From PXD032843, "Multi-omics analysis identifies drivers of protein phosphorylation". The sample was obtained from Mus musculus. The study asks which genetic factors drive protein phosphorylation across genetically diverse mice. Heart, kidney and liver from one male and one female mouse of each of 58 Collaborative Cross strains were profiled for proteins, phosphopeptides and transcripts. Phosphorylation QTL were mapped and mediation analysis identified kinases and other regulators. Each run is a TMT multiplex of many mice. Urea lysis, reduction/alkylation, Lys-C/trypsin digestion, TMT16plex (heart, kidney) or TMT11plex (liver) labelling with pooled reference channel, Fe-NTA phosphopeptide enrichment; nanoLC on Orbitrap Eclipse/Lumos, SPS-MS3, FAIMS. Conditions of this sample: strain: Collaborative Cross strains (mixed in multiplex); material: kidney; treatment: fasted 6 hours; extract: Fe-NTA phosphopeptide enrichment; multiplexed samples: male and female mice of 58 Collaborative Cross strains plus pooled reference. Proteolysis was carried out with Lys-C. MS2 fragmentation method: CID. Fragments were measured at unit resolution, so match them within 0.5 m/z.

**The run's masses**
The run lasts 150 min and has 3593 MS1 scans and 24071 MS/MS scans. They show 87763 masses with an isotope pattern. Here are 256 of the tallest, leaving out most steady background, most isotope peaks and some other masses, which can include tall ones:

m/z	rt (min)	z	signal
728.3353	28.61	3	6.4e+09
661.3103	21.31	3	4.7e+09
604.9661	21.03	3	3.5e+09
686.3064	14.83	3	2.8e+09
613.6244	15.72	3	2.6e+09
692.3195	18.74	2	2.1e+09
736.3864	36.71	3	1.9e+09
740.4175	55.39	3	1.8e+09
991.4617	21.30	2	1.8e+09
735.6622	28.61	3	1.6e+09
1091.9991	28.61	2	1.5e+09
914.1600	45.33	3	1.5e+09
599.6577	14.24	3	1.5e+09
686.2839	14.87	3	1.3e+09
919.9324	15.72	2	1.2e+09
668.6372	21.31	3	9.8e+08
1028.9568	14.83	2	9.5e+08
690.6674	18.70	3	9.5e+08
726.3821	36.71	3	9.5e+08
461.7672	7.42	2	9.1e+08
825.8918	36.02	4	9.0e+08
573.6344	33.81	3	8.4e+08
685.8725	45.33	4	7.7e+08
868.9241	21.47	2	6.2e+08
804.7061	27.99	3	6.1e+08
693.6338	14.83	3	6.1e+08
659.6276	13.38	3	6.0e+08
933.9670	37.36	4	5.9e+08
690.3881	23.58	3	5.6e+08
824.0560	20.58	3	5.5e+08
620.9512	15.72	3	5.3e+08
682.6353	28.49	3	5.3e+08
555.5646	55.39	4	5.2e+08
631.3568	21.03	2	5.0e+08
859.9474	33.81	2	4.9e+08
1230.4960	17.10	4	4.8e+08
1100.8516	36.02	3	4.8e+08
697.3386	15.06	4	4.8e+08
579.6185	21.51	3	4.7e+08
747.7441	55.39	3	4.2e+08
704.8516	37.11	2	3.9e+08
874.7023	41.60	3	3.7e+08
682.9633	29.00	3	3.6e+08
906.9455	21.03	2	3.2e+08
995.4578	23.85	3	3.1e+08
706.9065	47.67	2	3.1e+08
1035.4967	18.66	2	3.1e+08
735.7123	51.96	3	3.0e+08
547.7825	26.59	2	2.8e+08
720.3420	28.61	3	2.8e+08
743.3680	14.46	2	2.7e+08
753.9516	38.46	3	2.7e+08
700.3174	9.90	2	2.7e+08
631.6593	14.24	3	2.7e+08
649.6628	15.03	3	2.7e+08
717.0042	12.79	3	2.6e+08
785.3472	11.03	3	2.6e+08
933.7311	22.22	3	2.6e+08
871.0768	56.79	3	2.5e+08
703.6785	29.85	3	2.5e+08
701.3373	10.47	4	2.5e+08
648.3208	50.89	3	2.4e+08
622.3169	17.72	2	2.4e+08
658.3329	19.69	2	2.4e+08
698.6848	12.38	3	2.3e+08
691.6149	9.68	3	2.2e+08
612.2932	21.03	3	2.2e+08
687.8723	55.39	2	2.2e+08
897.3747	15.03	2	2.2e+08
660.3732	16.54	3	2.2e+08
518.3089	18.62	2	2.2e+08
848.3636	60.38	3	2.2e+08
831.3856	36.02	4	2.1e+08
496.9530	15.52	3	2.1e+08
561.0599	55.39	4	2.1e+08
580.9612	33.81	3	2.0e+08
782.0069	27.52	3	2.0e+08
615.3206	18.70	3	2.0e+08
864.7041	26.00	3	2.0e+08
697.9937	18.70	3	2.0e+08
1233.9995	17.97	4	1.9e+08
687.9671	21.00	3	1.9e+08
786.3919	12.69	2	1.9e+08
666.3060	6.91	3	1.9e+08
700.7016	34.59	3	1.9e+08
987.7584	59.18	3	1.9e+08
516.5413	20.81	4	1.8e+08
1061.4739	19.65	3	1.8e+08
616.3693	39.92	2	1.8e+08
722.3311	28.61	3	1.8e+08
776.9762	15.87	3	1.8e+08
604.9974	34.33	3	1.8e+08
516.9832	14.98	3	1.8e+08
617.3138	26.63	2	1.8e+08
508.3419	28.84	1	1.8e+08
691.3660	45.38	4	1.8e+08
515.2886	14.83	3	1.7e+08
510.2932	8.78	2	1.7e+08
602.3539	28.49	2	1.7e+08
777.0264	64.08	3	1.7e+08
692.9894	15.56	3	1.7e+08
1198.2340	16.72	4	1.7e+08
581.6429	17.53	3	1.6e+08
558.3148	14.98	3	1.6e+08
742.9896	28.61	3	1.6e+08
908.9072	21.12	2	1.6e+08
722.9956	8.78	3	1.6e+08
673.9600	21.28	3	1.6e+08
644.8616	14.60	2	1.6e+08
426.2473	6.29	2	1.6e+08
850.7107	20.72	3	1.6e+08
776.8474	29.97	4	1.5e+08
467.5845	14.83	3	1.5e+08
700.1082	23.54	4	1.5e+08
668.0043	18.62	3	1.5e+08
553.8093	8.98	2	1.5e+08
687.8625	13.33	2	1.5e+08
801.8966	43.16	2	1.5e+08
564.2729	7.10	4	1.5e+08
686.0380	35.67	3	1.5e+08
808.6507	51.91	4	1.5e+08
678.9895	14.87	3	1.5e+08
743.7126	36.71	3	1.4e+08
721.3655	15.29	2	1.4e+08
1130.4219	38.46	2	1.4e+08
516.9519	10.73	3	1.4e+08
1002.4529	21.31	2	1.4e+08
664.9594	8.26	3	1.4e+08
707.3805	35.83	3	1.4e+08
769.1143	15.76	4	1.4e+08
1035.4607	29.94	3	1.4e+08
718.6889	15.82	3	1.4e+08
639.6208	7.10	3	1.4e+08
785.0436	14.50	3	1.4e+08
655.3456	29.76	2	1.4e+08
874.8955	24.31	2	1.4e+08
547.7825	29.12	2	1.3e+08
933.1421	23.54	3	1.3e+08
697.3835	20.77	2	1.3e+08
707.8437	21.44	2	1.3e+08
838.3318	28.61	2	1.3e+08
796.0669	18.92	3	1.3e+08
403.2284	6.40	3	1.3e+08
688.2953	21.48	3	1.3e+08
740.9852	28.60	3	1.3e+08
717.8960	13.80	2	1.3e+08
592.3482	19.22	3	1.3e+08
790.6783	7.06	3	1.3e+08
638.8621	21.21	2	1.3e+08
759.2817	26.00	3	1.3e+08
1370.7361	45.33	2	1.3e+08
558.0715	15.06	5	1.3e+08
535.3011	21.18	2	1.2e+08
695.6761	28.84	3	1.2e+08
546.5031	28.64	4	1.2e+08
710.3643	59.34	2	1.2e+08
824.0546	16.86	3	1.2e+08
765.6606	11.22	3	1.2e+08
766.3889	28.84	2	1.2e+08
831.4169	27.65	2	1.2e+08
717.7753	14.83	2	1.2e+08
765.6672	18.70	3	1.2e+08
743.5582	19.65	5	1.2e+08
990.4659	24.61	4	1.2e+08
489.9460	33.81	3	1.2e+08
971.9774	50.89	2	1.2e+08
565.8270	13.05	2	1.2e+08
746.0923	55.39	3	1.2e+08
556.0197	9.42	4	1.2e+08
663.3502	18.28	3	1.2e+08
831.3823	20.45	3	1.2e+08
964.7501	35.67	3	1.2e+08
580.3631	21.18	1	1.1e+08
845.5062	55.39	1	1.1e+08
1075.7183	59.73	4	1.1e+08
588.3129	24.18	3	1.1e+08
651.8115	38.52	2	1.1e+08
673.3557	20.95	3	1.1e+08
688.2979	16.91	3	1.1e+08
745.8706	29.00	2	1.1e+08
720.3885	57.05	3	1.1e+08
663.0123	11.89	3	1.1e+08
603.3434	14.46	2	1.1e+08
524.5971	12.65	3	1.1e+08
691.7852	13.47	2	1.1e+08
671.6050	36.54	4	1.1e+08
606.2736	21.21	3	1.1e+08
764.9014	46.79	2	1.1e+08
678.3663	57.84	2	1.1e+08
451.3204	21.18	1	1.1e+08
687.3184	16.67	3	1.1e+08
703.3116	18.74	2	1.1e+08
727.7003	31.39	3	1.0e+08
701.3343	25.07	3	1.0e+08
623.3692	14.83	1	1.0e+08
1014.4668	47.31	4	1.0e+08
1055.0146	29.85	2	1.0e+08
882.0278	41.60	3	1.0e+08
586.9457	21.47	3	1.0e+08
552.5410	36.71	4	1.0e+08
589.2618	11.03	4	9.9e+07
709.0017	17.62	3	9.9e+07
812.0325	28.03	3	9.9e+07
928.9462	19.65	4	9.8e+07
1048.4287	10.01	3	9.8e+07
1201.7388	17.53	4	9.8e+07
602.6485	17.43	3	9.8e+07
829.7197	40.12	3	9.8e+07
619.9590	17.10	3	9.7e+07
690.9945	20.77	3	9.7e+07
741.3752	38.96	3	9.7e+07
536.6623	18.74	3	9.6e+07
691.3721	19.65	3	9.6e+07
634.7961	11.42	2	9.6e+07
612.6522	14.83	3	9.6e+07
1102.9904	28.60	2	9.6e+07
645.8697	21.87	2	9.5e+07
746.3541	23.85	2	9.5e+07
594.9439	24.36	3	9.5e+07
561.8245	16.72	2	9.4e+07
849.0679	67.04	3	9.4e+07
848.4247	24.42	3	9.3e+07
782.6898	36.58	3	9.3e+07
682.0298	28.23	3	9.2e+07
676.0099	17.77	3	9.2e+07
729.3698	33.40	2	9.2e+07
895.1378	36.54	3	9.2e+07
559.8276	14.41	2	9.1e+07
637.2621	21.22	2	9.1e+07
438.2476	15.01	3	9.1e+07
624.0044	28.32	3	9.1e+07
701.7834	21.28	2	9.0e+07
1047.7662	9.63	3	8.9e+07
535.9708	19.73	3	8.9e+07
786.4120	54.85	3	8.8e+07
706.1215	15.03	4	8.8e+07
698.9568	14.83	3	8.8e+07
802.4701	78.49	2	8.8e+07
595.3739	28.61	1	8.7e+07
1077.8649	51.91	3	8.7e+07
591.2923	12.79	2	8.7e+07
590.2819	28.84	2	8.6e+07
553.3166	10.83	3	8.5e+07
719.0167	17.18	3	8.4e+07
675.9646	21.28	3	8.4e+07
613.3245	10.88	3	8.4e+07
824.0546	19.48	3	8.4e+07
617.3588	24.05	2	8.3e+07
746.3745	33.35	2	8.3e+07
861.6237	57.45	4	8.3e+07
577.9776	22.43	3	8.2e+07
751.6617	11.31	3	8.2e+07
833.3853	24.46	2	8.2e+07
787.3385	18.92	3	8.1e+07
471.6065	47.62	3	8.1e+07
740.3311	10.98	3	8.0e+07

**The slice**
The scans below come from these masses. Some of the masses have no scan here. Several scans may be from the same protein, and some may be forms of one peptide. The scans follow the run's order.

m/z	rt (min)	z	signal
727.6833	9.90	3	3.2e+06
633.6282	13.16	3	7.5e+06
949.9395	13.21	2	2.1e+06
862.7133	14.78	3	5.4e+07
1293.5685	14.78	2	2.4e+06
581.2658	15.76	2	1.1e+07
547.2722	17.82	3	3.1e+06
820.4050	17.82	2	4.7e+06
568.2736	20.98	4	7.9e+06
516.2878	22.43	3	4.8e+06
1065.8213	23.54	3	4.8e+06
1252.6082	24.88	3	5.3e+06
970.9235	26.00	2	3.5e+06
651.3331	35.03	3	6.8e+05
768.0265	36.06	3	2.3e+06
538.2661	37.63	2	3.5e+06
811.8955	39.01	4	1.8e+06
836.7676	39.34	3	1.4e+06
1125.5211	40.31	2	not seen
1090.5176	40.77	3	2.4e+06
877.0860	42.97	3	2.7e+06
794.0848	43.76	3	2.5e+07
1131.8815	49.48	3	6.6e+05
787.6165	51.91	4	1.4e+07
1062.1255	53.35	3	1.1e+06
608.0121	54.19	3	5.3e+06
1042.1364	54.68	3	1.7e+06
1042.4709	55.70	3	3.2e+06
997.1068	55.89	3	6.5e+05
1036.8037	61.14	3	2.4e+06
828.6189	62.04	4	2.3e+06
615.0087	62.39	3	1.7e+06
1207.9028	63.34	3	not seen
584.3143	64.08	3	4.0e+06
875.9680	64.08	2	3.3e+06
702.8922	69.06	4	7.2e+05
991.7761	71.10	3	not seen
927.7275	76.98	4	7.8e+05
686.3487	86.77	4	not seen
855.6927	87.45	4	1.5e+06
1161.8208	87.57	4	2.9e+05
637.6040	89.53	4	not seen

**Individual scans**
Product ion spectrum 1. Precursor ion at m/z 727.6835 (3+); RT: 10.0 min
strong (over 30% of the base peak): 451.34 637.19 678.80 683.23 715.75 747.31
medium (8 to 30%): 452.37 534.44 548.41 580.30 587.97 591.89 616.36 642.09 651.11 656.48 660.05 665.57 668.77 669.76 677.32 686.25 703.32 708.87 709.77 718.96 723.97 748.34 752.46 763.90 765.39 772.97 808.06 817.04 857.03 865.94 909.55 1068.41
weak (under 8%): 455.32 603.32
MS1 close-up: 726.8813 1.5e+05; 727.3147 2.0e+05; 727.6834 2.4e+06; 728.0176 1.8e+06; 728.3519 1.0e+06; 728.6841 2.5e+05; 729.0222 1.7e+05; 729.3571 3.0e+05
Labelled peaks:
451.34	y1
452.37	y1+i
455.32	y7^2
534.44	b3
548.41	y9^2
580.30	y2
587.97	b11-H3PO4^2
591.89	y10^2
603.32	b4-H2O
616.36	b12-H3PO4^2
637.19	b11^2 or y3
656.48	b12-H2O^2
660.05	b13-H3PO4^2 or y12-H2O^2
665.57	b12^2
668.77	y12^2
677.32	y4-NH3
703.32	y13-H3PO4^2
708.87	b13^2
723.97	b15-H3PO4^2
752.46	y13^2 or b16-H3PO4^2
763.90	b15-H2O^2
765.39	y5
772.97	b15^2
817.04	b17-H3PO4^2
857.03	b17-H2O^2
865.94	b17^2
909.55	y7
Proposed sequence: [TMTpro]-SAASGS[Phospho]PGSGEGSAGGEK[TMTpro]
Estimated confidence: high
Other possibilities: [TMTpro]-SAAS[Phospho]GSPGSGEGSAGGEK[TMTpro] - very low
The fragments leave the site open.

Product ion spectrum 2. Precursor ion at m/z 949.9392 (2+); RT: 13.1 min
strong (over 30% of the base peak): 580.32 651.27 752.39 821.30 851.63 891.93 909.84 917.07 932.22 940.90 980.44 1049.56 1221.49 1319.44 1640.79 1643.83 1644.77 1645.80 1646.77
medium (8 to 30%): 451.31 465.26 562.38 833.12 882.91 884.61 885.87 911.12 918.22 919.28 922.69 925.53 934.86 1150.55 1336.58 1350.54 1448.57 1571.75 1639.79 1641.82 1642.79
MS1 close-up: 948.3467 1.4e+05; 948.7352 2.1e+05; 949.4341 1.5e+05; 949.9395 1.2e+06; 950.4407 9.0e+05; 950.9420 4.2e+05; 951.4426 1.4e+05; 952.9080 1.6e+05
Labelled peaks:
451.31	y1
465.26	b1
562.38	y2-H2O
580.32	y2
651.27	b3
752.39	y4
821.30	y5-H3PO4
919.28	y5
940.90	parent-H2O^2
980.44	b6
1049.56	y7-H3PO4
1150.55	y8-H3PO4
1221.49	b9-H3PO4
1319.44	b9
1336.58	y10-H3PO4
1350.54	b10-H3PO4
1448.57	b10
Proposed sequence: [TMTpro]-C[Carbamidomethyl]GETVES[Phospho]GDEK[TMTpro]
Estimated confidence: very high

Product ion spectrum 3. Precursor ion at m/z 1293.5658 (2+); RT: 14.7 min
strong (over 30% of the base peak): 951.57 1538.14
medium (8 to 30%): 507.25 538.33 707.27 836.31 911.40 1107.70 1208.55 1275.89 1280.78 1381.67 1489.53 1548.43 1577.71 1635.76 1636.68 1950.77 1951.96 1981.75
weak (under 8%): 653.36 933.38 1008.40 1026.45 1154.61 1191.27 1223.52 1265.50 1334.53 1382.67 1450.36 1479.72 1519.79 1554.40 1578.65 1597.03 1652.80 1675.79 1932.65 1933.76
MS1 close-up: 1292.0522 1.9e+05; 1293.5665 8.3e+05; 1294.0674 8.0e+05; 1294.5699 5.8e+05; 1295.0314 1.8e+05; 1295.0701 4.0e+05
Labelled peaks:
507.25	b2
538.33	y2
653.36	y3
707.27	b4
836.31	b5
911.40	y5
933.38	b6-H2O
951.57	b6
1026.45	y6
1107.70	b8
1154.61	y7
1208.55	b9
1223.52	y8-H3PO4
1265.50	b10
1280.78	y9-H3PO4
1334.53	b11-H3PO4
1381.67	y10-H3PO4
1382.67	y10-H3PO4+i
1479.72	y10
1577.71	b13-H3PO4
1635.76	y12
1636.68	y12+i
1652.80	y13-H3PO4
1675.79	b13
1950.77	b16-H3PO4
1951.96	b16-H3PO4+i
1981.75	y16-H3PO4
Proposed sequence: [TMTpro]-SDAEEDGVTGS[Phospho]QDEEDSK[TMTpro]
Estimated confidence: very high

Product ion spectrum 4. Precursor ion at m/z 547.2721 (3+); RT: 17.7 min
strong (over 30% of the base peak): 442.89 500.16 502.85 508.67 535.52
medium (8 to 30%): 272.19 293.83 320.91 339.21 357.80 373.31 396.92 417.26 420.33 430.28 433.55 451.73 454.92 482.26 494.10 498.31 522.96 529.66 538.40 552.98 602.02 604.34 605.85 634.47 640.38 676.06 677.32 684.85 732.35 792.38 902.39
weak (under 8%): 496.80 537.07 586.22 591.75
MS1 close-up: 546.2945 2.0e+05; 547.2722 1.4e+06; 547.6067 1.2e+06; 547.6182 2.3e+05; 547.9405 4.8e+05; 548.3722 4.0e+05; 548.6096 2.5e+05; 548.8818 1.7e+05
Labelled peaks:
272.19	y2
320.91	y6^2
373.31	y3
420.33	b1
430.28	y4
451.73	b6-H3PO4^2
454.92	y8^2
586.22	b3-H2O
604.34	b3
605.85	b8^2
634.47	b9^2
640.38	y6
676.06	b10-H2O^2
684.85	b10^2 or b11-H3PO4^2
732.35	b4
Proposed sequence: [TMTpro]-DPSQTS[Phospho]PLGTPR
Estimated confidence: high

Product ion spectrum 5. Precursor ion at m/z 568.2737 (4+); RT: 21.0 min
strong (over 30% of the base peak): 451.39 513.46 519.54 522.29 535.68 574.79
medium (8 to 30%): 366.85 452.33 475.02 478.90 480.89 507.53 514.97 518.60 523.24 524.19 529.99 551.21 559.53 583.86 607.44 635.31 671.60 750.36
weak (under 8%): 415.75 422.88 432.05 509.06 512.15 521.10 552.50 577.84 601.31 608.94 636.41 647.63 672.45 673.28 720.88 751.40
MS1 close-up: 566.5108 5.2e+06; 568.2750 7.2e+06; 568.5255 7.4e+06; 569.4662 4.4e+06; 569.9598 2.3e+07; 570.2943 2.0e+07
Labelled peaks:
366.85	b4-H3PO4^2
415.75	b4^2
451.39	y1
452.33	y1+i
478.90	b6-H3PO4^2
513.46	b11-H3PO4^3 or y11-H2O^3
519.54	y11^3
522.29	y2
523.24	y2+i
535.68	b7-H3PO4^2
552.50	y7^2
574.79	b13-H3PO4^3
607.44	b13^3
608.94	y8^2
635.31	y3
636.41	y3+i
720.88	y10^2
750.36	y4
751.40	y4+i
Proposed sequence: [TMTpro]-RS[Phospho]SDGS[Phospho]LSHEDLAK[TMTpro]
Estimated confidence: low
Other possibilities: [TMTpro]-RSS[Phospho]DGS[Phospho]LSHEDLAK[TMTpro] - very low; [TMTpro]-RS[Phospho]SDGSLS[Phospho]HEDLAK[TMTpro] - very low
The fragments leave the site open.

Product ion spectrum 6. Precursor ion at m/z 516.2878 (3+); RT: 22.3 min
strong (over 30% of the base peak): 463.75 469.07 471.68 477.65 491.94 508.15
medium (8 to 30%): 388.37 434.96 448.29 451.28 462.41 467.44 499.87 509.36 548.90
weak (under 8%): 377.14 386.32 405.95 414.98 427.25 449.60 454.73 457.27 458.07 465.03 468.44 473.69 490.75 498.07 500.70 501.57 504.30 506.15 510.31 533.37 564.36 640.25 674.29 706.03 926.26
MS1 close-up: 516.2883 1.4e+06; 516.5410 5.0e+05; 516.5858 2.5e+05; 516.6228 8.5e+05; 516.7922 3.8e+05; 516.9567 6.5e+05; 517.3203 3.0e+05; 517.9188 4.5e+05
Labelled peaks:
386.32	b5-H3PO4^2
388.37	y5^2
434.96	b5^2
451.28	y1
463.75	b6^2
471.68	y6^2
499.87	b8-H3PO4^2
504.30	b2
508.15	y2
548.90	b8^2
674.29	b4-H3PO4
926.26	b6
Proposed sequence: [TMTpro]-AQTS[Phospho]PGLGK[TMTpro]
Estimated confidence: moderate
Other possibilities: [TMTpro]-AQT[Phospho]SPGLGK[TMTpro] - very low
The fragments leave the site open.

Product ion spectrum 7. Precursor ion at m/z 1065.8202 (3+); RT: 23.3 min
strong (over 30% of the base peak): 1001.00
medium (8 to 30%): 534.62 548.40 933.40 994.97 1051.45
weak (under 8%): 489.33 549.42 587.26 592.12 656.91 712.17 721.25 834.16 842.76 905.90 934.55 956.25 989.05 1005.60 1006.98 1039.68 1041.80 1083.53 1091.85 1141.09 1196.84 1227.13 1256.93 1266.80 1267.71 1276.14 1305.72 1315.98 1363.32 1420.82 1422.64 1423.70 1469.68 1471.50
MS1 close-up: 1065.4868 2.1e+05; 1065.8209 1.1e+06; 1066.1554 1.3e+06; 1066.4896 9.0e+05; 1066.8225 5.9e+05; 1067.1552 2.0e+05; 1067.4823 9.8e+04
Labelled peaks:
489.33	b2-H3PO4
534.62	y4^2
548.40	y2
549.42	y2+i
587.26	b2
592.12	y5^2
933.40	b6-H3PO4
934.55	b6-H3PO4+i
956.25	y12-H3PO4^2
Proposed sequence: [TMTpro]-S[Phospho]DAEEDGVTGS[Phospho]QDEEDSK[TMTpro]PK[TMTpro]
Estimated confidence: moderate
Other possibilities: [TMTpro]-S[Phospho]DAEEDGVT[Phospho]GSQDEEDSK[TMTpro]PK[TMTpro] - very low; [TMTpro]-S[Phospho]DAEEDGVTGSQDEEDS[Phospho]K[TMTpro]PK[TMTpro] - very low
The fragments leave the site open.

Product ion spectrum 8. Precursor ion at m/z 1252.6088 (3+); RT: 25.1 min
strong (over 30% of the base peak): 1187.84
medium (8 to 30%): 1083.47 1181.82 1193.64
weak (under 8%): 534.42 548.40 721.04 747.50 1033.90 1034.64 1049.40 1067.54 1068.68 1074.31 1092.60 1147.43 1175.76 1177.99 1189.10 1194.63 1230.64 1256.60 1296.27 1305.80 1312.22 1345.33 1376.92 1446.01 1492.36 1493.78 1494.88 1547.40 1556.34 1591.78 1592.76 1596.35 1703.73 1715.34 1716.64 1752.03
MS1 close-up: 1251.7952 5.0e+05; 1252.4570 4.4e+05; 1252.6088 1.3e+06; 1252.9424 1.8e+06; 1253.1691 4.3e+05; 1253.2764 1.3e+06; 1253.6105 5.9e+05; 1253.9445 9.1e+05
Labelled peaks:
534.42	y4^2
548.40	y2
721.04	y7^2
747.50	b8-H3PO4^2
1067.54	y4
1068.68	y4+i
1083.47	y14^2
1147.43	b4
1345.33	b18^2
1446.01	y20^2
1493.78	b8-H3PO4
1591.78	b8
1592.76	b8+i
Proposed sequence: [TMTpro]-QK[TMTpro]S[Phospho]DAEEDGVTGS[Phospho]QDEEDSK[TMTpro]PK[TMTpro]
Estimated confidence: low
Other possibilities: [TMTpro]-QK[TMTpro]S[Phospho]DAEEDGVT[Phospho]GSQDEEDSK[TMTpro]PK[TMTpro] - very low
The fragments leave the site open.

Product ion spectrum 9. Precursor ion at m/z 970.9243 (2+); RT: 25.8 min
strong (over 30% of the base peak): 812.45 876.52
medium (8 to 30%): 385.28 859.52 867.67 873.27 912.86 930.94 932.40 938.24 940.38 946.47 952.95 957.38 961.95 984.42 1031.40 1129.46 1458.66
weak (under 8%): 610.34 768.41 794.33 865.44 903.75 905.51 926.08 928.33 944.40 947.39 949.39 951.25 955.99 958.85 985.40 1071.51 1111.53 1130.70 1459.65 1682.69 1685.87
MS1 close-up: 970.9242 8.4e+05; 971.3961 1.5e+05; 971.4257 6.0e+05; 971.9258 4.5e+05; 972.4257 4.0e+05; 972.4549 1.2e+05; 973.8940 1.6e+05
Labelled peaks: nothing assigned
Proposed sequence: unknown

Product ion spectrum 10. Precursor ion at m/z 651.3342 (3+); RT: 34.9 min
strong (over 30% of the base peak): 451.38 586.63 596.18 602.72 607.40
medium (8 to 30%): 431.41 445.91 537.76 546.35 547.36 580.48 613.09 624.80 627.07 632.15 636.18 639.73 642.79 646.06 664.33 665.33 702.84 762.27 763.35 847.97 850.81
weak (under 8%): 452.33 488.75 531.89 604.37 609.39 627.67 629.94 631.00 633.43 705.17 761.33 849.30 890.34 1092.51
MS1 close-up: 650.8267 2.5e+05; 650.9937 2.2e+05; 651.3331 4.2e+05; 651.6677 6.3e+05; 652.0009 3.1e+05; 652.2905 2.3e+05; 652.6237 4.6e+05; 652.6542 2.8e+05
Labelled peaks:
431.41	y5^2
445.91	b5^2
451.38	y1
452.33	y1+i
531.89	y7^2
546.35	b7^2
586.63	b8-H2O^2
596.18	y8^2 or b8^2
607.40	y3-H3PO4
624.80	b9^2
664.33	y4-H3PO4
665.33	y4-H3PO4+i
705.17	y3
761.33	b4
762.27	y4
890.34	b5
Proposed sequence: [TMTpro]-IEVDESNVGSS[Phospho]K[TMTpro]
Estimated confidence: moderate
Other possibilities: [TMTpro]-IEVDESNVGS[Phospho]SK[TMTpro] - very low
The fragments leave the site open.

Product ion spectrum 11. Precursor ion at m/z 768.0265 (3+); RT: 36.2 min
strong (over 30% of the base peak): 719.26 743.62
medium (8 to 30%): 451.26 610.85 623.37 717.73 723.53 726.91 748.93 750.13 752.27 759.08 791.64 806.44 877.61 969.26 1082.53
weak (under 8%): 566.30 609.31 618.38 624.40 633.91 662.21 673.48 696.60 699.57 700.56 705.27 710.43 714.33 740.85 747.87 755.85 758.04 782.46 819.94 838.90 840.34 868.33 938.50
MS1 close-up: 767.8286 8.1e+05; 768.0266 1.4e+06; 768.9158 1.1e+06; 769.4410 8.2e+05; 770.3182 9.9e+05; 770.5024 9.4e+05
Labelled peaks:
451.26	y1
566.30	y2
610.85	y8^2
618.38	y9-H3PO4^2
623.37	y3
624.40	y3+i
633.91	b9-H3PO4^2
662.21	b10-H3PO4^2
726.91	b11-H3PO4^2
748.93	y10^2
752.27	y4
791.64	b12-H3PO4^2
806.44	b5
819.94	b13-H3PO4^2
840.34	b12^2
877.61	b14-H3PO4^2
938.50	y6
1082.53	b7
Proposed sequence: [TMTpro]-LSDGEYIS[Phospho]DGEEGDK[TMTpro]
Estimated confidence: very high

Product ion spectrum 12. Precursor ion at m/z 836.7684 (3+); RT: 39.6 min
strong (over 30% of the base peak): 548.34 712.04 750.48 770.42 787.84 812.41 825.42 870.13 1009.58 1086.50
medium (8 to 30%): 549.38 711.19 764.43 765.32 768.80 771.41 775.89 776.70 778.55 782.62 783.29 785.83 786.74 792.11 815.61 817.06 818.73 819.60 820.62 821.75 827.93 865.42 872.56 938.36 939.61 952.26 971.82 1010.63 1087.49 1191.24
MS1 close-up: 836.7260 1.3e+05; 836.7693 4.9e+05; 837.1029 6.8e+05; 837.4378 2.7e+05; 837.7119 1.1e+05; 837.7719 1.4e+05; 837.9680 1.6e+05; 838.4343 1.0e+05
Labelled peaks:
548.34	y2
549.38	y2+i
750.48	y11^2
764.43	y4
765.32	y4+i
770.42	b5
771.41	b5+i
785.83	y12^2
865.42	y5
870.13	y14^2
1009.58	b8
1010.63	b8+i
Proposed sequence: [TMTpro]-PAPTVPAAPSS[Phospho]PDATSEPK[TMTpro]
Estimated confidence: moderate
Other possibilities: [TMTpro]-PAPTVPAAPS[Phospho]SPDATSEPK[TMTpro] - very low; [TMTpro]-PAPTVPAAPSSPDAT[Phospho]SEPK[TMTpro] - very low
The fragments leave the site open.

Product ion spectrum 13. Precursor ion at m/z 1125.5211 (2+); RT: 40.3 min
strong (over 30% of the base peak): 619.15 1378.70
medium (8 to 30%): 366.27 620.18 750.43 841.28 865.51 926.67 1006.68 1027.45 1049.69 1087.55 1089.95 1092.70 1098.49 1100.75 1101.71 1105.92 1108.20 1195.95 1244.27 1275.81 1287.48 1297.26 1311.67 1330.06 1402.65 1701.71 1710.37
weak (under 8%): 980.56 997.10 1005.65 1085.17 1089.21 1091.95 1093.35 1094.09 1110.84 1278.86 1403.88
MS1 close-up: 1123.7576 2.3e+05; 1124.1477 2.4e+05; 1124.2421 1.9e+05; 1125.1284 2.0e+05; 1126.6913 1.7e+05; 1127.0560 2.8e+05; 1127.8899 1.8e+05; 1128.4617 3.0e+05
Labelled peaks:
750.43	y4
841.28	b4
865.51	y5
980.56	y6
1049.69	y7-H3PO4
1287.48	b8-H3PO4
1311.67	y9-H3PO4
1402.65	b9-H3PO4
1701.71	y11 or b12-H3PO4
Proposed sequence: [TMTpro]-DEYEYVS[Phospho]DDGELK[TMTpro]
Estimated confidence: high

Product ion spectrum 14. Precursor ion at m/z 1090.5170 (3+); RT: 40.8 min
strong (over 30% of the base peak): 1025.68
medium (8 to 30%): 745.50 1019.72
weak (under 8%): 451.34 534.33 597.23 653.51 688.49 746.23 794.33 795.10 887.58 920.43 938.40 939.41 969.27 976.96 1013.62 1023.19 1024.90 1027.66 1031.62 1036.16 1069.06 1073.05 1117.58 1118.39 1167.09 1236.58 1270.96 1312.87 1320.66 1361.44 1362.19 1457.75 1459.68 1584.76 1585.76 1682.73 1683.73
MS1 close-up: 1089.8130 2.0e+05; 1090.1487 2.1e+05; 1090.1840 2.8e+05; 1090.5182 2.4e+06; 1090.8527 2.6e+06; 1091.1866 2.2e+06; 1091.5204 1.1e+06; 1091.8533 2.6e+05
Labelled peaks:
451.34	y1
534.33	b3
745.50	b9-H3PO4^2
794.33	b9^2
938.40	y6
939.41	y6+i
969.27	b12^2
976.96	b13-H3PO4^2
1025.68	b13^2
1117.58	b15-H3PO4^2
1361.44	b20-H3PO4^2
1584.76	y12-H3PO4
1682.73	y12
1683.73	y12+i
Proposed sequence: [TMTpro]-ASAPEK[TMTpro]LS[Phospho]DGEYIS[Phospho]DGEEGDK[TMTpro]
Estimated confidence: moderate
Other possibilities: [TMTpro]-ASAPEK[TMTpro]LS[Phospho]DGEY[Phospho]ISDGEEGDK[TMTpro] - very low
The fragments leave the site open.

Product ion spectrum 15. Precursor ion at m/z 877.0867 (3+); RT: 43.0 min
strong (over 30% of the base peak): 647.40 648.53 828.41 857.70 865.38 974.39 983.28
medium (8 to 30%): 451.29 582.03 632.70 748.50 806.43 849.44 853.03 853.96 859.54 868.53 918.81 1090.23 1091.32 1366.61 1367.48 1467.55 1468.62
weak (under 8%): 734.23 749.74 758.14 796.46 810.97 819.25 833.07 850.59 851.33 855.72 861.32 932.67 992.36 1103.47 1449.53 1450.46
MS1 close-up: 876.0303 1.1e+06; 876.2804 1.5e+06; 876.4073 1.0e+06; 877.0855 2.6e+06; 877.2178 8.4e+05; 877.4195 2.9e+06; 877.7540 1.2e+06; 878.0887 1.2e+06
Labelled peaks:
451.29	y1
582.03	y8^2
632.70	y9^2
647.40	y3
648.53	y3+i
748.50	y4
806.43	y12^2
849.44	y5
850.59	y5+i
1090.23	b17^2
1366.61	b9
1449.53	b10-H2O
1467.55	b10
Proposed sequence: [TMTpro]-SSDS[Phospho]EEAFETPESTTPVK[TMTpro]
Estimated confidence: low
Other possibilities: [TMTpro]-SS[Phospho]DSEEAFETPESTTPVK[TMTpro] - very low; [TMTpro]-S[Phospho]SDSEEAFETPESTTPVK[TMTpro] - very low
The fragments leave the site open.

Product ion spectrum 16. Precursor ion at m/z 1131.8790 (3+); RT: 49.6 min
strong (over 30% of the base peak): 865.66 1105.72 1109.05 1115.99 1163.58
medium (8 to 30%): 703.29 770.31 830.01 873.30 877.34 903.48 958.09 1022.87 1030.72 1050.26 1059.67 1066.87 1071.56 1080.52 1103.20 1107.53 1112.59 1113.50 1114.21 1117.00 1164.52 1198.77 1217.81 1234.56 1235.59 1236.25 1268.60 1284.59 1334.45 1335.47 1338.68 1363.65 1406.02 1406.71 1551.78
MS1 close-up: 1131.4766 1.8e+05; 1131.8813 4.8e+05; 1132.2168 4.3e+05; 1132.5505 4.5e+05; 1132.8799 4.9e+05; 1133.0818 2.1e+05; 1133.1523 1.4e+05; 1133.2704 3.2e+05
Labelled peaks:
830.01	b11^2
865.66	b12^2 or y5
873.30	b13-H3PO4^2
1030.72	y17^2
1071.56	b16-H2O^2
1080.52	b16^2
1115.99	b17^2
1163.58	y8
1234.56	y9
1235.59	y9+i
1334.45	b8
1335.47	b8+i
1363.65	y10
1551.78	y12
Proposed sequence: [TMTpro]-WS[Phospho]PEHNAQPQVALSTEAPSNPDDSK[TMTpro]
Estimated confidence: high

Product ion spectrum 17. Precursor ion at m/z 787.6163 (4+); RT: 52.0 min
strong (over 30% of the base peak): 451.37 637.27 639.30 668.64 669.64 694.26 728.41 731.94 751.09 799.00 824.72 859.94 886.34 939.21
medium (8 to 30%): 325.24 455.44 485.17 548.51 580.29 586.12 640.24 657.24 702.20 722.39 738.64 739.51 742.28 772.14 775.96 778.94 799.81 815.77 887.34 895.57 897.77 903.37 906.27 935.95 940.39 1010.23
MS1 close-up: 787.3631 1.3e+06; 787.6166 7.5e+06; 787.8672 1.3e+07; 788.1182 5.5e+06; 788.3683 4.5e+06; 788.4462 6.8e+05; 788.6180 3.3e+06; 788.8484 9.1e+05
Relative to scan 1, the neutral mass is about 966.41 Da heavier. The peaks in common include that scan's y1, y2, y7^2 and y9^2.
Labelled peaks:
451.37	y1
455.44	y7^2
485.17	b6
548.51	y9^2
580.29	y2
586.12	b7
637.27	y3
639.30	b8-H2O
640.24	b8-H2O+i
657.24	b8
694.26	y4
728.41	b9
731.94	y14-H3PO4^2
751.09	b19^2
859.94	y16^2
886.34	b11
887.34	b11+i
895.57	y17^2
906.27	b22^2 or b23-H3PO4^2
939.21	y18^2
1010.23	y20^2 or b13-H2O
Proposed sequence: [Acetyl]-AASAAATAAASAATAASAASGS[Phospho]PGSGEGSAGGEK[TMTpro]
Estimated confidence: moderate
Other possibilities: [Acetyl]-AASAAATAAASAATAASAAS[Phospho]GSPGSGEGSAGGEK[TMTpro] - very low
The fragments leave the site open.

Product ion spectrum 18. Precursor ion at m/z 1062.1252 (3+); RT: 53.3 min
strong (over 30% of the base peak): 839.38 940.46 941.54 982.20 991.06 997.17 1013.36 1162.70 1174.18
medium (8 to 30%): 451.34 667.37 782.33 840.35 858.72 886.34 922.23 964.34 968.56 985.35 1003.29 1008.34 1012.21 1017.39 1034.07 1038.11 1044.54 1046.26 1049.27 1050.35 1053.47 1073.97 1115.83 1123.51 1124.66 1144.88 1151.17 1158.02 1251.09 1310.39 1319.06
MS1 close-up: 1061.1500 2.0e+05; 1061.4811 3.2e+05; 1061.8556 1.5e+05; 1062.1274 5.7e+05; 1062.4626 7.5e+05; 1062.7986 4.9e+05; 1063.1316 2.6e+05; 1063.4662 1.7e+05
Labelled peaks:
451.34	y1
667.37	y3
782.33	y4
839.38	y5
840.35	y5+i
886.34	b5
940.46	y6
941.54	y6+i
964.34	b14-H2O^2
982.20	b15-H3PO4^2
1012.21	y16^2
1017.39	b16-H3PO4^2
1053.47	y7
1073.97	b17-H3PO4^2
1124.66	y8 or b18-H3PO4^2
1162.70	b7
1310.39	b21^2
Proposed sequence: [TMTpro]-LS[Phospho]DGEYIS[Phospho]DGEEGEDAITGDTDK[TMTpro]
Estimated confidence: moderate
Other possibilities: [TMTpro]-LS[Phospho]DGEY[Phospho]ISDGEEGEDAITGDTDK[TMTpro] - very low; [TMTpro]-LSDGEY[Phospho]IS[Phospho]DGEEGEDAITGDTDK[TMTpro] - very low
The fragments leave the site open.

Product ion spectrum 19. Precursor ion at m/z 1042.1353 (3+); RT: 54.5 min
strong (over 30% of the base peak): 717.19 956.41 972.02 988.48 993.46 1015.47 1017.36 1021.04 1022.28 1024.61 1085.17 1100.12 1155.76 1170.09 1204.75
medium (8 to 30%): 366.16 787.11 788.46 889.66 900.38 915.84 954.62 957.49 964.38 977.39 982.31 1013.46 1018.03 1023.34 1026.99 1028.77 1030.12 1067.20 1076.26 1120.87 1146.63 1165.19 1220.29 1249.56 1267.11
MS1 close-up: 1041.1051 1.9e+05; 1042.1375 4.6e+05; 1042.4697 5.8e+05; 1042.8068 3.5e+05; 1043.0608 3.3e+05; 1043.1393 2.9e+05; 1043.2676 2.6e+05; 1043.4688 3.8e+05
Labelled peaks:
717.19	y6
787.11	b12-H3PO4^2
788.46	y7
889.66	y16^2
900.38	b13^2
915.84	b14-H3PO4^2
956.41	y9
957.49	y9+i
964.38	b14^2
972.02	b15-H3PO4^2
982.31	y18^2
1015.47	b6-H2O
1021.04	b15^2
1076.26	b16-H2O^2
1085.17	b16^2
1155.76	b19-H3PO4^2
1204.75	b19^2
1249.56	b9-H3PO4
Proposed sequence: [TMTpro]-SVDS[Phospho]FLQADGHEEQLQPAAPESTHM[Oxidation]
Estimated confidence: low
Other possibilities: [TMTpro]-S[Phospho]VDSFLQADGHEEQLQPAAPESTHM[Oxidation] - low
The fragments leave the site open.

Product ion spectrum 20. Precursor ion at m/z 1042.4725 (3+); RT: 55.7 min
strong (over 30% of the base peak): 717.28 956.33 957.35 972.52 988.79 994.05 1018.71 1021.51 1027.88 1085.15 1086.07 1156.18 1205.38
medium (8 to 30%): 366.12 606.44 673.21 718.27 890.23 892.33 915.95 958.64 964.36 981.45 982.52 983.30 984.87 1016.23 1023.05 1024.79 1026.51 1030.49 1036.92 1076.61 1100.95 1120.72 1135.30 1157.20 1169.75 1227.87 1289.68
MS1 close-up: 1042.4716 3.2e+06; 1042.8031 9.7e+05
Labelled peaks:
606.44	b3
717.28	y6
915.95	b14-H3PO4^2
956.33	y9
972.52	b15-H3PO4^2
1021.51	b15^2
1076.61	b16-H2O^2
1085.15	b17-H3PO4^2
1120.72	b18-H3PO4^2
1156.18	b19-H3PO4^2
1169.75	b18^2
1205.38	b19^2
Proposed sequence: [TMTpro]-SVDS[Phospho]FLQ[Deamidated]ADGHEEQLQPAAPESTHM[Oxidation]
Estimated confidence: very low
Other possibilities: [TMTpro]-SVDS[Phospho]FLQADGHEEQ[Deamidated]LQPAAPESTHM[Oxidation] - very low; [TMTpro]-SVDS[Phospho]FLQADGHEEQLQPAAPESTHM[Oxidation] with an M+1 precursor - very low
A deamidated peptide is hard to tell from a heavier isotope of the unmodified one.

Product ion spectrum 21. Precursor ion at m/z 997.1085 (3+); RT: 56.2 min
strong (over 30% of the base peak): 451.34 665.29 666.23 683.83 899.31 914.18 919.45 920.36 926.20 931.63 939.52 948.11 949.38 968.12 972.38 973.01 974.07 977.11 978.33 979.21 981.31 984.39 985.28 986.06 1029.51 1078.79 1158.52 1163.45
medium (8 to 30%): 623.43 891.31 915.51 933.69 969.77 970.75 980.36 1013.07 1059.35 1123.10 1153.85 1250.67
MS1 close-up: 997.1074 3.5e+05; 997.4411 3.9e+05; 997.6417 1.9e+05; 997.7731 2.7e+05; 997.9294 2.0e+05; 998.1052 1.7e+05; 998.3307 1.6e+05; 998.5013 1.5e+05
Labelled peaks:
451.34	y1
623.43	y3
665.29	b3
666.23	b3+i
891.31	b5
933.69	y13^2
1013.07	b15-H3PO4^2
Proposed sequence: [TMTpro]-M[Oxidation]NVPETMNEVLDM[Oxidation]S[Phospho]DDEGDK[TMTpro]
Estimated confidence: moderate

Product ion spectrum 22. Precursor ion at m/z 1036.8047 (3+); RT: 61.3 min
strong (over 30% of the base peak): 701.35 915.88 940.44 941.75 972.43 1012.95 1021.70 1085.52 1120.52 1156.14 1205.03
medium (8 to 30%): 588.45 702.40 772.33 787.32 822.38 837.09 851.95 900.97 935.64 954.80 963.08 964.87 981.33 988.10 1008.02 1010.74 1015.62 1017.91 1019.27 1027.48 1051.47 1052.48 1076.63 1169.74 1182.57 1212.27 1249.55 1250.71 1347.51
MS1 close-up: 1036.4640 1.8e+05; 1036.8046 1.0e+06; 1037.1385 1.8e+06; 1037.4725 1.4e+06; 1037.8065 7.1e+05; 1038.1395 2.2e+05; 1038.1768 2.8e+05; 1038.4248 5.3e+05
Labelled peaks:
701.35	y6
702.40	y6+i
772.33	y7
822.38	b5-H3PO4
915.88	b14-H3PO4^2
935.64	b6-H3PO4
940.44	y9
964.87	b14^2
972.43	b15-H3PO4^2
1015.62	b6-H2O
1051.47	y10-NH3
1052.48	y10-NH3+i
1120.52	b18-H3PO4^2
1205.03	b19^2
1212.27	y22^2
1249.55	b9-H3PO4
1347.51	b9
Proposed sequence: [TMTpro]-S[Phospho]VDSFLQADGHEEQLQPAAPESTHM
Estimated confidence: moderate
Other possibilities: [TMTpro]-SVDS[Phospho]FLQADGHEEQLQPAAPESTHM - very low
The fragments leave the site open.

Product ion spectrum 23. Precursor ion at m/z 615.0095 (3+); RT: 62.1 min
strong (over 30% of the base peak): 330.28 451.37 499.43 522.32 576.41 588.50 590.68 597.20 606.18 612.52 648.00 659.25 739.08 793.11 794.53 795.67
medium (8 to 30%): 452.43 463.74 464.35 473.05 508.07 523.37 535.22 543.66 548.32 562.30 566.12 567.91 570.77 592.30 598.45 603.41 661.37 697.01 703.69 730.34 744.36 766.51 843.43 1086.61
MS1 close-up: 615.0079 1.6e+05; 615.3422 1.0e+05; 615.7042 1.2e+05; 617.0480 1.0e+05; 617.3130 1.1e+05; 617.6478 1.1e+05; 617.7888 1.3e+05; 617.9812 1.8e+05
Labelled peaks:
330.28	y3^2
451.37	y1
452.43	y1+i
473.05	b6-H3PO4^2
522.32	y2
523.37	y2+i
543.66	b8-H3PO4^2
548.32	b7-H2O^2
562.30	b2
592.30	y9-H3PO4^2
612.52	b9-H3PO4^2
648.00	b10-H3PO4^2
659.25	y3
661.37	b9^2
697.01	b10^2
730.34	y4
744.36	b4-H3PO4
843.43	b5-H3PO4
1086.61	b8-H3PO4
Proposed sequence: [TMTpro]-WAS[Phospho]LVTAAHAK[TMTpro]
Estimated confidence: high
Other possibilities: [TMTpro]-WASLVT[Phospho]AAHAK[TMTpro] - very low
The fragments leave the site open.

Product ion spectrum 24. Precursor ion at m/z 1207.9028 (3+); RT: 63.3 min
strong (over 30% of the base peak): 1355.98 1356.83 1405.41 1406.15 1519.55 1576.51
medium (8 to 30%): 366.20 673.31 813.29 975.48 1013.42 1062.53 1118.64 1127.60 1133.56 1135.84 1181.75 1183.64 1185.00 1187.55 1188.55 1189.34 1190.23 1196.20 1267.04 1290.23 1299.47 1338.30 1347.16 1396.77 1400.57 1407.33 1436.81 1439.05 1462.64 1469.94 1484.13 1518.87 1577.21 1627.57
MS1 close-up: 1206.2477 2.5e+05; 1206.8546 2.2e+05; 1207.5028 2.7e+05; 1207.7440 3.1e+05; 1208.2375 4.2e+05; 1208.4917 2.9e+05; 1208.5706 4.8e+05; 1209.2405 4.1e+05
Labelled peaks:
813.29	y7
1013.42	b13-H3PO4^2
1062.53	b13^2
1118.64	b7 or b14-NH3^2
1135.84	b15-H3PO4^2
1185.00	b15^2
1188.55	y18^2
1290.23	b17-H2O^2
1299.47	b17^2
1355.98	b18^2 or b19-H3PO4^2
1405.41	b19^2
1462.64	b20^2
1469.94	b21-H3PO4^2 or y23-H2O^2
1518.87	b21^2
1576.51	b22^2
1627.57	y14
Proposed sequence: [TMTpro]-S[Phospho]PPPPEEEAK[TMTpro]DEEEDQTLVNLDTYTS
Estimated confidence: high

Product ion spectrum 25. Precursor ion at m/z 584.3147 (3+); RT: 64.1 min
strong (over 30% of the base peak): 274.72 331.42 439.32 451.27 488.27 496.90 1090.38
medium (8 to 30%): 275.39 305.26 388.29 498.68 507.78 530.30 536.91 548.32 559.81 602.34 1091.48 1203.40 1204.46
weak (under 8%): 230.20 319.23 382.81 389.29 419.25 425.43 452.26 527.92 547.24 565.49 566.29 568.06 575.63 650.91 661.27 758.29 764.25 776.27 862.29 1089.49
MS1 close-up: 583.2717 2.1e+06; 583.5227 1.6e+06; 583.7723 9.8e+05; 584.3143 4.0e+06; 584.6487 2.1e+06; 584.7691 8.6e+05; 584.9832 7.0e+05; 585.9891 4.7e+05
Labelled peaks:
274.72	y2^2
331.42	y3^2
451.27	y1
452.26	y1+i
488.27	b7^2
530.30	y2-H2O
536.91	b8-H2O^2
548.32	y2
602.34	b9^2
650.91	b10^2
661.27	y3
758.29	y4-H2O
776.27	y4
1090.38	b8
1203.40	b9
1204.46	b9+i
Proposed sequence: [TMTpro]-PGSNEDADIPK[TMTpro]
Estimated confidence: high

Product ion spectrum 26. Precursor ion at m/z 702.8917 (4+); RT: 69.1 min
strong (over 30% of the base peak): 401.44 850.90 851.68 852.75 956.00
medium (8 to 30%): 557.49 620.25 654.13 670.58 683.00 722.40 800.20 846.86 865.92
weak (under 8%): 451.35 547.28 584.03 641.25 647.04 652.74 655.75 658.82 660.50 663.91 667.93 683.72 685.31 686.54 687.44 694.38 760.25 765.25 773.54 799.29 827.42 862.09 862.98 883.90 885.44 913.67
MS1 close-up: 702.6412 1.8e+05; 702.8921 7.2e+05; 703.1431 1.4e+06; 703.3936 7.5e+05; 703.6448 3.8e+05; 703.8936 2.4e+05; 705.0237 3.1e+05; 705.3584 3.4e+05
Labelled peaks:
401.44	y4^2
451.35	y1
547.28	b2
557.49	b7^2
620.25	y7^2 or y8-H3PO4^2
660.50	b3
722.40	y16-H3PO4^3
773.54	b4
800.20	y10^2
865.92	b12^2
956.00	b14-H3PO4^2
Proposed sequence: [TMTpro]-IELLPSRPYVPC[Carbamidomethyl]PT[Phospho]PPRK[TMTpro]
Estimated confidence: very high

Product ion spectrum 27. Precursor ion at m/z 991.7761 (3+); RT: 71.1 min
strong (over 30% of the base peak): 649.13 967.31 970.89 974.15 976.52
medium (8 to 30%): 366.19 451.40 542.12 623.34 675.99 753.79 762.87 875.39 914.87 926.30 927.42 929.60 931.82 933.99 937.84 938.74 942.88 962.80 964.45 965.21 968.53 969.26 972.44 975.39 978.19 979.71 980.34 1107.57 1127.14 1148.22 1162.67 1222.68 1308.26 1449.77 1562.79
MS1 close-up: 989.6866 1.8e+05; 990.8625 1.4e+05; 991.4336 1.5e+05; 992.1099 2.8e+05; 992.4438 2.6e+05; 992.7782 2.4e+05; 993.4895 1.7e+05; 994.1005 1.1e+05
Labelled peaks:
451.40	y1
623.34	y3
649.13	b3 or y8^2
675.99	b9^2
753.79	y10-H2O^2
762.87	y10^2
875.39	b5
933.99	y13^2
964.45	y6-H2O
976.52	b6
1107.57	b7
1127.14	b17-H3PO4^2
1449.77	b10
1562.79	b11
Proposed sequence: [TMTpro]-MNVPETMNEVLDM[Oxidation]S[Phospho]DDEGDK[TMTpro]
Estimated confidence: high

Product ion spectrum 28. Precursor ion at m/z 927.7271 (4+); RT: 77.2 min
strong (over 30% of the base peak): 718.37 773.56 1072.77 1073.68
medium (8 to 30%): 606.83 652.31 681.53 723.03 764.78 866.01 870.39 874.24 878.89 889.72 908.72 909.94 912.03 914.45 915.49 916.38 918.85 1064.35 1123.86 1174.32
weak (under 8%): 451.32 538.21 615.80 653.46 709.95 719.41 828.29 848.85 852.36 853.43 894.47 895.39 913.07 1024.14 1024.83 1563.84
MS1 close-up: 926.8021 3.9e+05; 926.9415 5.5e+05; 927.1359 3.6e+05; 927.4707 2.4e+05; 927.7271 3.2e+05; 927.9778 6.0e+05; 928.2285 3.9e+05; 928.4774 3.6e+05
Labelled peaks:
451.32	y1
538.21	y2
652.31	y3
653.46	y3+i
681.53	b10^2
718.37	b4
719.41	b4+i
852.36	y5
1024.14	y18-H3PO4^2
1064.35	y18-H2O^2 or y18-NH3^2
1072.77	y18^2
1123.86	y19^2
1174.32	y20^2
1563.84	b12
Proposed sequence: [TMTpro]-QSVVPSQSLMTTPPAS[Phospho]PQSFGSGSLSINSK[TMTpro]
Estimated confidence: low
Other possibilities: [TMTpro]-QSVVPSQSLMTTPPASPQSFGSGSLS[Phospho]INSK[TMTpro] - very low; [TMTpro]-QSVVPSQSLMTTPPASPQSFGSGS[Phospho]LSINSK[TMTpro] - very low; [TMTpro]-QSVVPSQSLMTTPPASPQS[Phospho]FGSGSLSINSK[TMTpro] - very low
The fragments leave the site open.

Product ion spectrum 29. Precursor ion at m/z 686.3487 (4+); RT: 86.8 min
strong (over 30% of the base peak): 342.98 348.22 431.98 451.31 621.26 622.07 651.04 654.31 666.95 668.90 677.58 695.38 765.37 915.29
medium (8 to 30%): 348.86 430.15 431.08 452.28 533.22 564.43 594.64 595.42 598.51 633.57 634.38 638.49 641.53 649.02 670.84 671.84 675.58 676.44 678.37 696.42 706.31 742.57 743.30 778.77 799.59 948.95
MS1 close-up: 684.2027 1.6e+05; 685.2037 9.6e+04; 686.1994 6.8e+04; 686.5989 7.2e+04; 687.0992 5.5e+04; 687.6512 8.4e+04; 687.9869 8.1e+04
Labelled peaks:
348.22	y3^2
451.31	y1
452.28	y1+i
564.43	b3
598.51	y2
677.58	y3-H2O
695.38	y3
696.42	y3+i
Proposed sequence: [TMTpro]-STAALSGDTASC[Carbamidomethyl]S[Phospho]PIIMPFK[TMTpro]
Estimated confidence: low
Other possibilities: [TMTpro]-STAALS[Phospho]GDTASC[Carbamidomethyl]SPIIMPFK[TMTpro] - very low; [TMTpro]-STAALSGDTAS[Phospho]C[Carbamidomethyl]SPIIMPFK[TMTpro] - very low; [TMTpro]-STAALSGDT[Phospho]ASC[Carbamidomethyl]SPIIMPFK[TMTpro] - very low
The fragments leave the site open.

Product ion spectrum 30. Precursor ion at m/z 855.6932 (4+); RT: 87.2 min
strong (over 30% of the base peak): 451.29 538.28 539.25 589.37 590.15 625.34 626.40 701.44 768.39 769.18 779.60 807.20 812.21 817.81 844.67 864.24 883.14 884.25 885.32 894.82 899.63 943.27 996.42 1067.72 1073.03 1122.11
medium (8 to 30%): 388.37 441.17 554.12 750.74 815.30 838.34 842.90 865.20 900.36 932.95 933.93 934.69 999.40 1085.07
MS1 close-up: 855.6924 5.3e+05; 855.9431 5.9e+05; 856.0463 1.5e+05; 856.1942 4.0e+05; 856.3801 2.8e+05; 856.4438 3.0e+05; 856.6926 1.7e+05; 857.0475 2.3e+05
Labelled peaks:
451.29	y1
538.28	y2
539.25	y2+i
625.34	y3
779.60	b13-H3PO4^2
815.30	b14-H3PO4^2
838.34	y13-H2O^2
864.24	b14^2
883.14	y14^2
899.63	b15^2
933.93	b16-H2O^2
943.27	b16^2
996.42	b7
Proposed sequence: [TMTpro]-VSTTTDSPVS[Phospho]PAQAASPFIPVDELSSK[TMTpro]
Estimated confidence: moderate
Other possibilities: [TMTpro]-VSTTTDS[Phospho]PVSPAQAASPFIPVDELSSK[TMTpro] - very low
The fragments leave the site open.

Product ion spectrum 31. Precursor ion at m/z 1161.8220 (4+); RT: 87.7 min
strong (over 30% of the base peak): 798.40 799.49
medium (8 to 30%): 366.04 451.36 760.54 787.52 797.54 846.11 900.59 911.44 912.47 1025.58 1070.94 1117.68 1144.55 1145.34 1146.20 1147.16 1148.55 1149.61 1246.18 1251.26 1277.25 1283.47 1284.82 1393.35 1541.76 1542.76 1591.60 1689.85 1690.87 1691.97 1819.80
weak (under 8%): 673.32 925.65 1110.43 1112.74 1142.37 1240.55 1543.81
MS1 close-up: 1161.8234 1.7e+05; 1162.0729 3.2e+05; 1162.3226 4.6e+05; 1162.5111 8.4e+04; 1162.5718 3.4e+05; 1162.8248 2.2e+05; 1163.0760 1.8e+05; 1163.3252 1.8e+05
Labelled peaks:
451.36	y1
760.54	b11^2
787.52	b5
798.40	y4
799.49	y4+i
900.59	b6
911.44	y5
912.47	y5+i
1112.74	y18-H2O^2
1144.55	b18-H2O^2
1541.76	y12
1689.85	b13
1690.87	b13+i
Proposed sequence: [TMTpro]-GPLSQLC[Carbamidomethyl]DTNEAVEETQEPPES[Phospho]PPLSASNASLLPSYK[TMTpro]
Estimated confidence: very low
Other possibilities: [TMTpro]-GPLSQLC[Carbamidomethyl]DTNEAVEETQEPPESPPLSASNAS[Phospho]LLPSYK[TMTpro] - very low; [TMTpro]-GPLSQLC[Carbamidomethyl]DTNEAVEET[Phospho]QEPPESPPLSASNASLLPSYK[TMTpro] - very low
The fragments leave the site open.

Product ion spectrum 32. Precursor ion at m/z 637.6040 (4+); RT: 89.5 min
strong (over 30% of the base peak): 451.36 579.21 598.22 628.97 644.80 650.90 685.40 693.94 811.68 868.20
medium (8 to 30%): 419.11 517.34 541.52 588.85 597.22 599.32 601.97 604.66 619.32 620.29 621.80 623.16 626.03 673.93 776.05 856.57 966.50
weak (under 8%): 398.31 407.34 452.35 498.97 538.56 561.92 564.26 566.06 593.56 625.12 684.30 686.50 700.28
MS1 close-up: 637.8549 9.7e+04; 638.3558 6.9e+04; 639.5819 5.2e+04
Labelled peaks:
407.34	y4^2
451.36	y1
452.35	y1+i
598.22	y2
599.32	y2+i
625.12	b10-H3PO4^2
650.90	y9^2
673.93	b10^2
685.40	y3
686.50	y3+i
776.05	b12^2
811.68	y12^2 or b13^2
868.20	b14^2
966.50	b16-H2O^2
Proposed sequence: [TMTpro]-ALRPPSS[Phospho]PGVFGALQSFK[TMTpro]
Estimated confidence: low
Other possibilities: [TMTpro]-ALRPPS[Phospho]SPGVFGALQSFK[TMTpro] - very low
The fragments leave the site open.

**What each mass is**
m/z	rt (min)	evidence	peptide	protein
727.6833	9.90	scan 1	[TMTpro]-SAASGS[Phospho]PGSGEGSAGGEK[TMTpro] (site uncertain)	Trim28
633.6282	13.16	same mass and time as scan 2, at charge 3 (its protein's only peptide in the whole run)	[TMTpro]-C[Carbamidomethyl]GETVES[Phospho]GDEK[TMTpro]	Dbr1 (rests on one peptide)
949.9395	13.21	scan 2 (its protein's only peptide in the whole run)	[TMTpro]-C[Carbamidomethyl]GETVES[Phospho]GDEK[TMTpro]	Dbr1 (rests on one peptide)
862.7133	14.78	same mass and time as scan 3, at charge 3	[TMTpro]-SDAEEDGVTGS[Phospho]QDEEDSK[TMTpro]	Canx
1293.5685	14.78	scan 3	[TMTpro]-SDAEEDGVTGS[Phospho]QDEEDSK[TMTpro]	Canx
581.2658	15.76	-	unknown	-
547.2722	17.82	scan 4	[TMTpro]-DPSQTS[Phospho]PLGTPR	Plekha6
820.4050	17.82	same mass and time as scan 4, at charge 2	[TMTpro]-DPSQTS[Phospho]PLGTPR	Plekha6
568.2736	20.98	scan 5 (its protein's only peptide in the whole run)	[TMTpro]-RS[Phospho]SDGS[Phospho]LSHEDLAK[TMTpro] (site uncertain)	Ppfia1 (rests on one peptide)
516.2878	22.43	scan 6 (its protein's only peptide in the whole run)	[TMTpro]-AQTS[Phospho]PGLGK[TMTpro] (site uncertain)	Txnrd3 (rests on one peptide)
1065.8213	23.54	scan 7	[TMTpro]-S[Phospho]DAEEDGVTGS[Phospho]QDEEDSK[TMTpro]PK[TMTpro] (site uncertain)	Canx
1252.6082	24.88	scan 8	[TMTpro]-QK[TMTpro]S[Phospho]DAEEDGVTGS[Phospho]QDEEDSK[TMTpro]PK[TMTpro] (site uncertain)	Canx
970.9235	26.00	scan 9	unknown	-
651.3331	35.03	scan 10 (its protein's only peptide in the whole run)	[TMTpro]-IEVDESNVGSS[Phospho]K[TMTpro] (site uncertain)	Zhx1 (rests on one peptide)
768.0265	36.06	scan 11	[TMTpro]-LSDGEYIS[Phospho]DGEEGDK[TMTpro]	Ank3
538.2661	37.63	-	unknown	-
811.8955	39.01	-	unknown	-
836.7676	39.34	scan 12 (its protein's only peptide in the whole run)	[TMTpro]-PAPTVPAAPSS[Phospho]PDATSEPK[TMTpro] (site uncertain)	Cend1 (rests on one peptide)
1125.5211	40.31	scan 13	[TMTpro]-DEYEYVS[Phospho]DDGELK[TMTpro]	Phf2
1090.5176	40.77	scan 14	[TMTpro]-ASAPEK[TMTpro]LS[Phospho]DGEYIS[Phospho]DGEEGDK[TMTpro] (site uncertain)	Ank3
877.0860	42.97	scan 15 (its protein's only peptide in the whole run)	[TMTpro]-SSDS[Phospho]EEAFETPESTTPVK[TMTpro] (site uncertain)	Tacc2 (rests on one peptide)
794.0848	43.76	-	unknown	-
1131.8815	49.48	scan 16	[TMTpro]-WS[Phospho]PEHNAQPQVALSTEAPSNPDDSK[TMTpro]	Shroom4
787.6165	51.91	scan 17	[Acetyl]-AASAAATAAASAATAASAASGS[Phospho]PGSGEGSAGGEK[TMTpro] (site uncertain)	Trim28
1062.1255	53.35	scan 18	[TMTpro]-LS[Phospho]DGEYIS[Phospho]DGEEGEDAITGDTDK[TMTpro] (site uncertain)	a variant or close relative of Ank3
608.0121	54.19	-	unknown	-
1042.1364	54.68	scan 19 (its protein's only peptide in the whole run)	[TMTpro]-SVDS[Phospho]FLQADGHEEQLQPAAPESTHM[Oxidation] (site uncertain)	Slc9a3 (rests on one peptide)
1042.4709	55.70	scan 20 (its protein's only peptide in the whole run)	[TMTpro]-SVDS[Phospho]FLQ[Deamidated]ADGHEEQLQPAAPESTHM[Oxidation] (only a guess)	Slc9a3, if the peptide is right (rests on one peptide)
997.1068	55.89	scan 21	[TMTpro]-M[Oxidation]NVPETMNEVLDM[Oxidation]S[Phospho]DDEGDK[TMTpro] (uncertain)	a variant or close relative of Ank3, if the peptide is right
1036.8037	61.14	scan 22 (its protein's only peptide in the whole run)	[TMTpro]-S[Phospho]VDSFLQADGHEEQLQPAAPESTHM (site uncertain)	Slc9a3 (rests on one peptide)
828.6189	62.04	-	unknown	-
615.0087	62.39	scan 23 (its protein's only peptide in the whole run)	[TMTpro]-WAS[Phospho]LVTAAHAK[TMTpro] (site uncertain)	Myo7b (rests on one peptide)
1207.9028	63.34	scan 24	[TMTpro]-S[Phospho]PPPPEEEAK[TMTpro]DEEEDQTLVNLDTYTS	Hnrnpul2
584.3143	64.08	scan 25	[TMTpro]-PGSNEDADIPK[TMTpro]	Txnl1
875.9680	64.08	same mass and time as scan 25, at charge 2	[TMTpro]-PGSNEDADIPK[TMTpro]	Txnl1
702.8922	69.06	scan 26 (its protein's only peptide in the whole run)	[TMTpro]-IELLPSRPYVPC[Carbamidomethyl]PT[Phospho]PPRK[TMTpro]	Arid1a (rests on one peptide)
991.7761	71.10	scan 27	[TMTpro]-MNVPETMNEVLDM[Oxidation]S[Phospho]DDEGDK[TMTpro]	a variant or close relative of Ank3
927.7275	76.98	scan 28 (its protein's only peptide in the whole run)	[TMTpro]-QSVVPSQSLMTTPPAS[Phospho]PQSFGSGSLSINSK[TMTpro] (only a guess)	Epb41, if the peptide is right (rests on one peptide)
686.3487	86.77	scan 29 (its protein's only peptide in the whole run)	[TMTpro]-STAALSGDTASC[Carbamidomethyl]S[Phospho]PIIMPFK[TMTpro] (only a guess)	Map7, if the peptide is right (rests on one peptide)
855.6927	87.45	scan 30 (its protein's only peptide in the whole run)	[TMTpro]-VSTTTDSPVS[Phospho]PAQAASPFIPVDELSSK[TMTpro] (uncertain)	Pabir1, if the peptide is right (rests on one peptide)
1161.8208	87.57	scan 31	[TMTpro]-GPLSQLC[Carbamidomethyl]DTNEAVEETQEPPES[Phospho]PPLSASNASLLPSYK[TMTpro] (only a guess)	Shroom4, if the peptide is right
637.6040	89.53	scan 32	[TMTpro]-ALRPPSS[Phospho]PGVFGALQSFK[TMTpro] (only a guess)	Phf2, if the peptide is right

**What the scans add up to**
- Scans 1 and 17: 2 peptides of Transcription intermediary factor 1-beta (Trim28, Q62318). These scans cover residues 2-35 of its 834 residues.
- Scans 3, 7 and 8: 3 peptides of Calnexin (Canx, P35564). These scans cover residues 551-572 of its 591 residues.
- Scans 11, 14, 18 and 27: 4 peptides of Ankyrin-3 (Ank3, G5E8K5) or of its close relatives. Scan 21 may belong here too.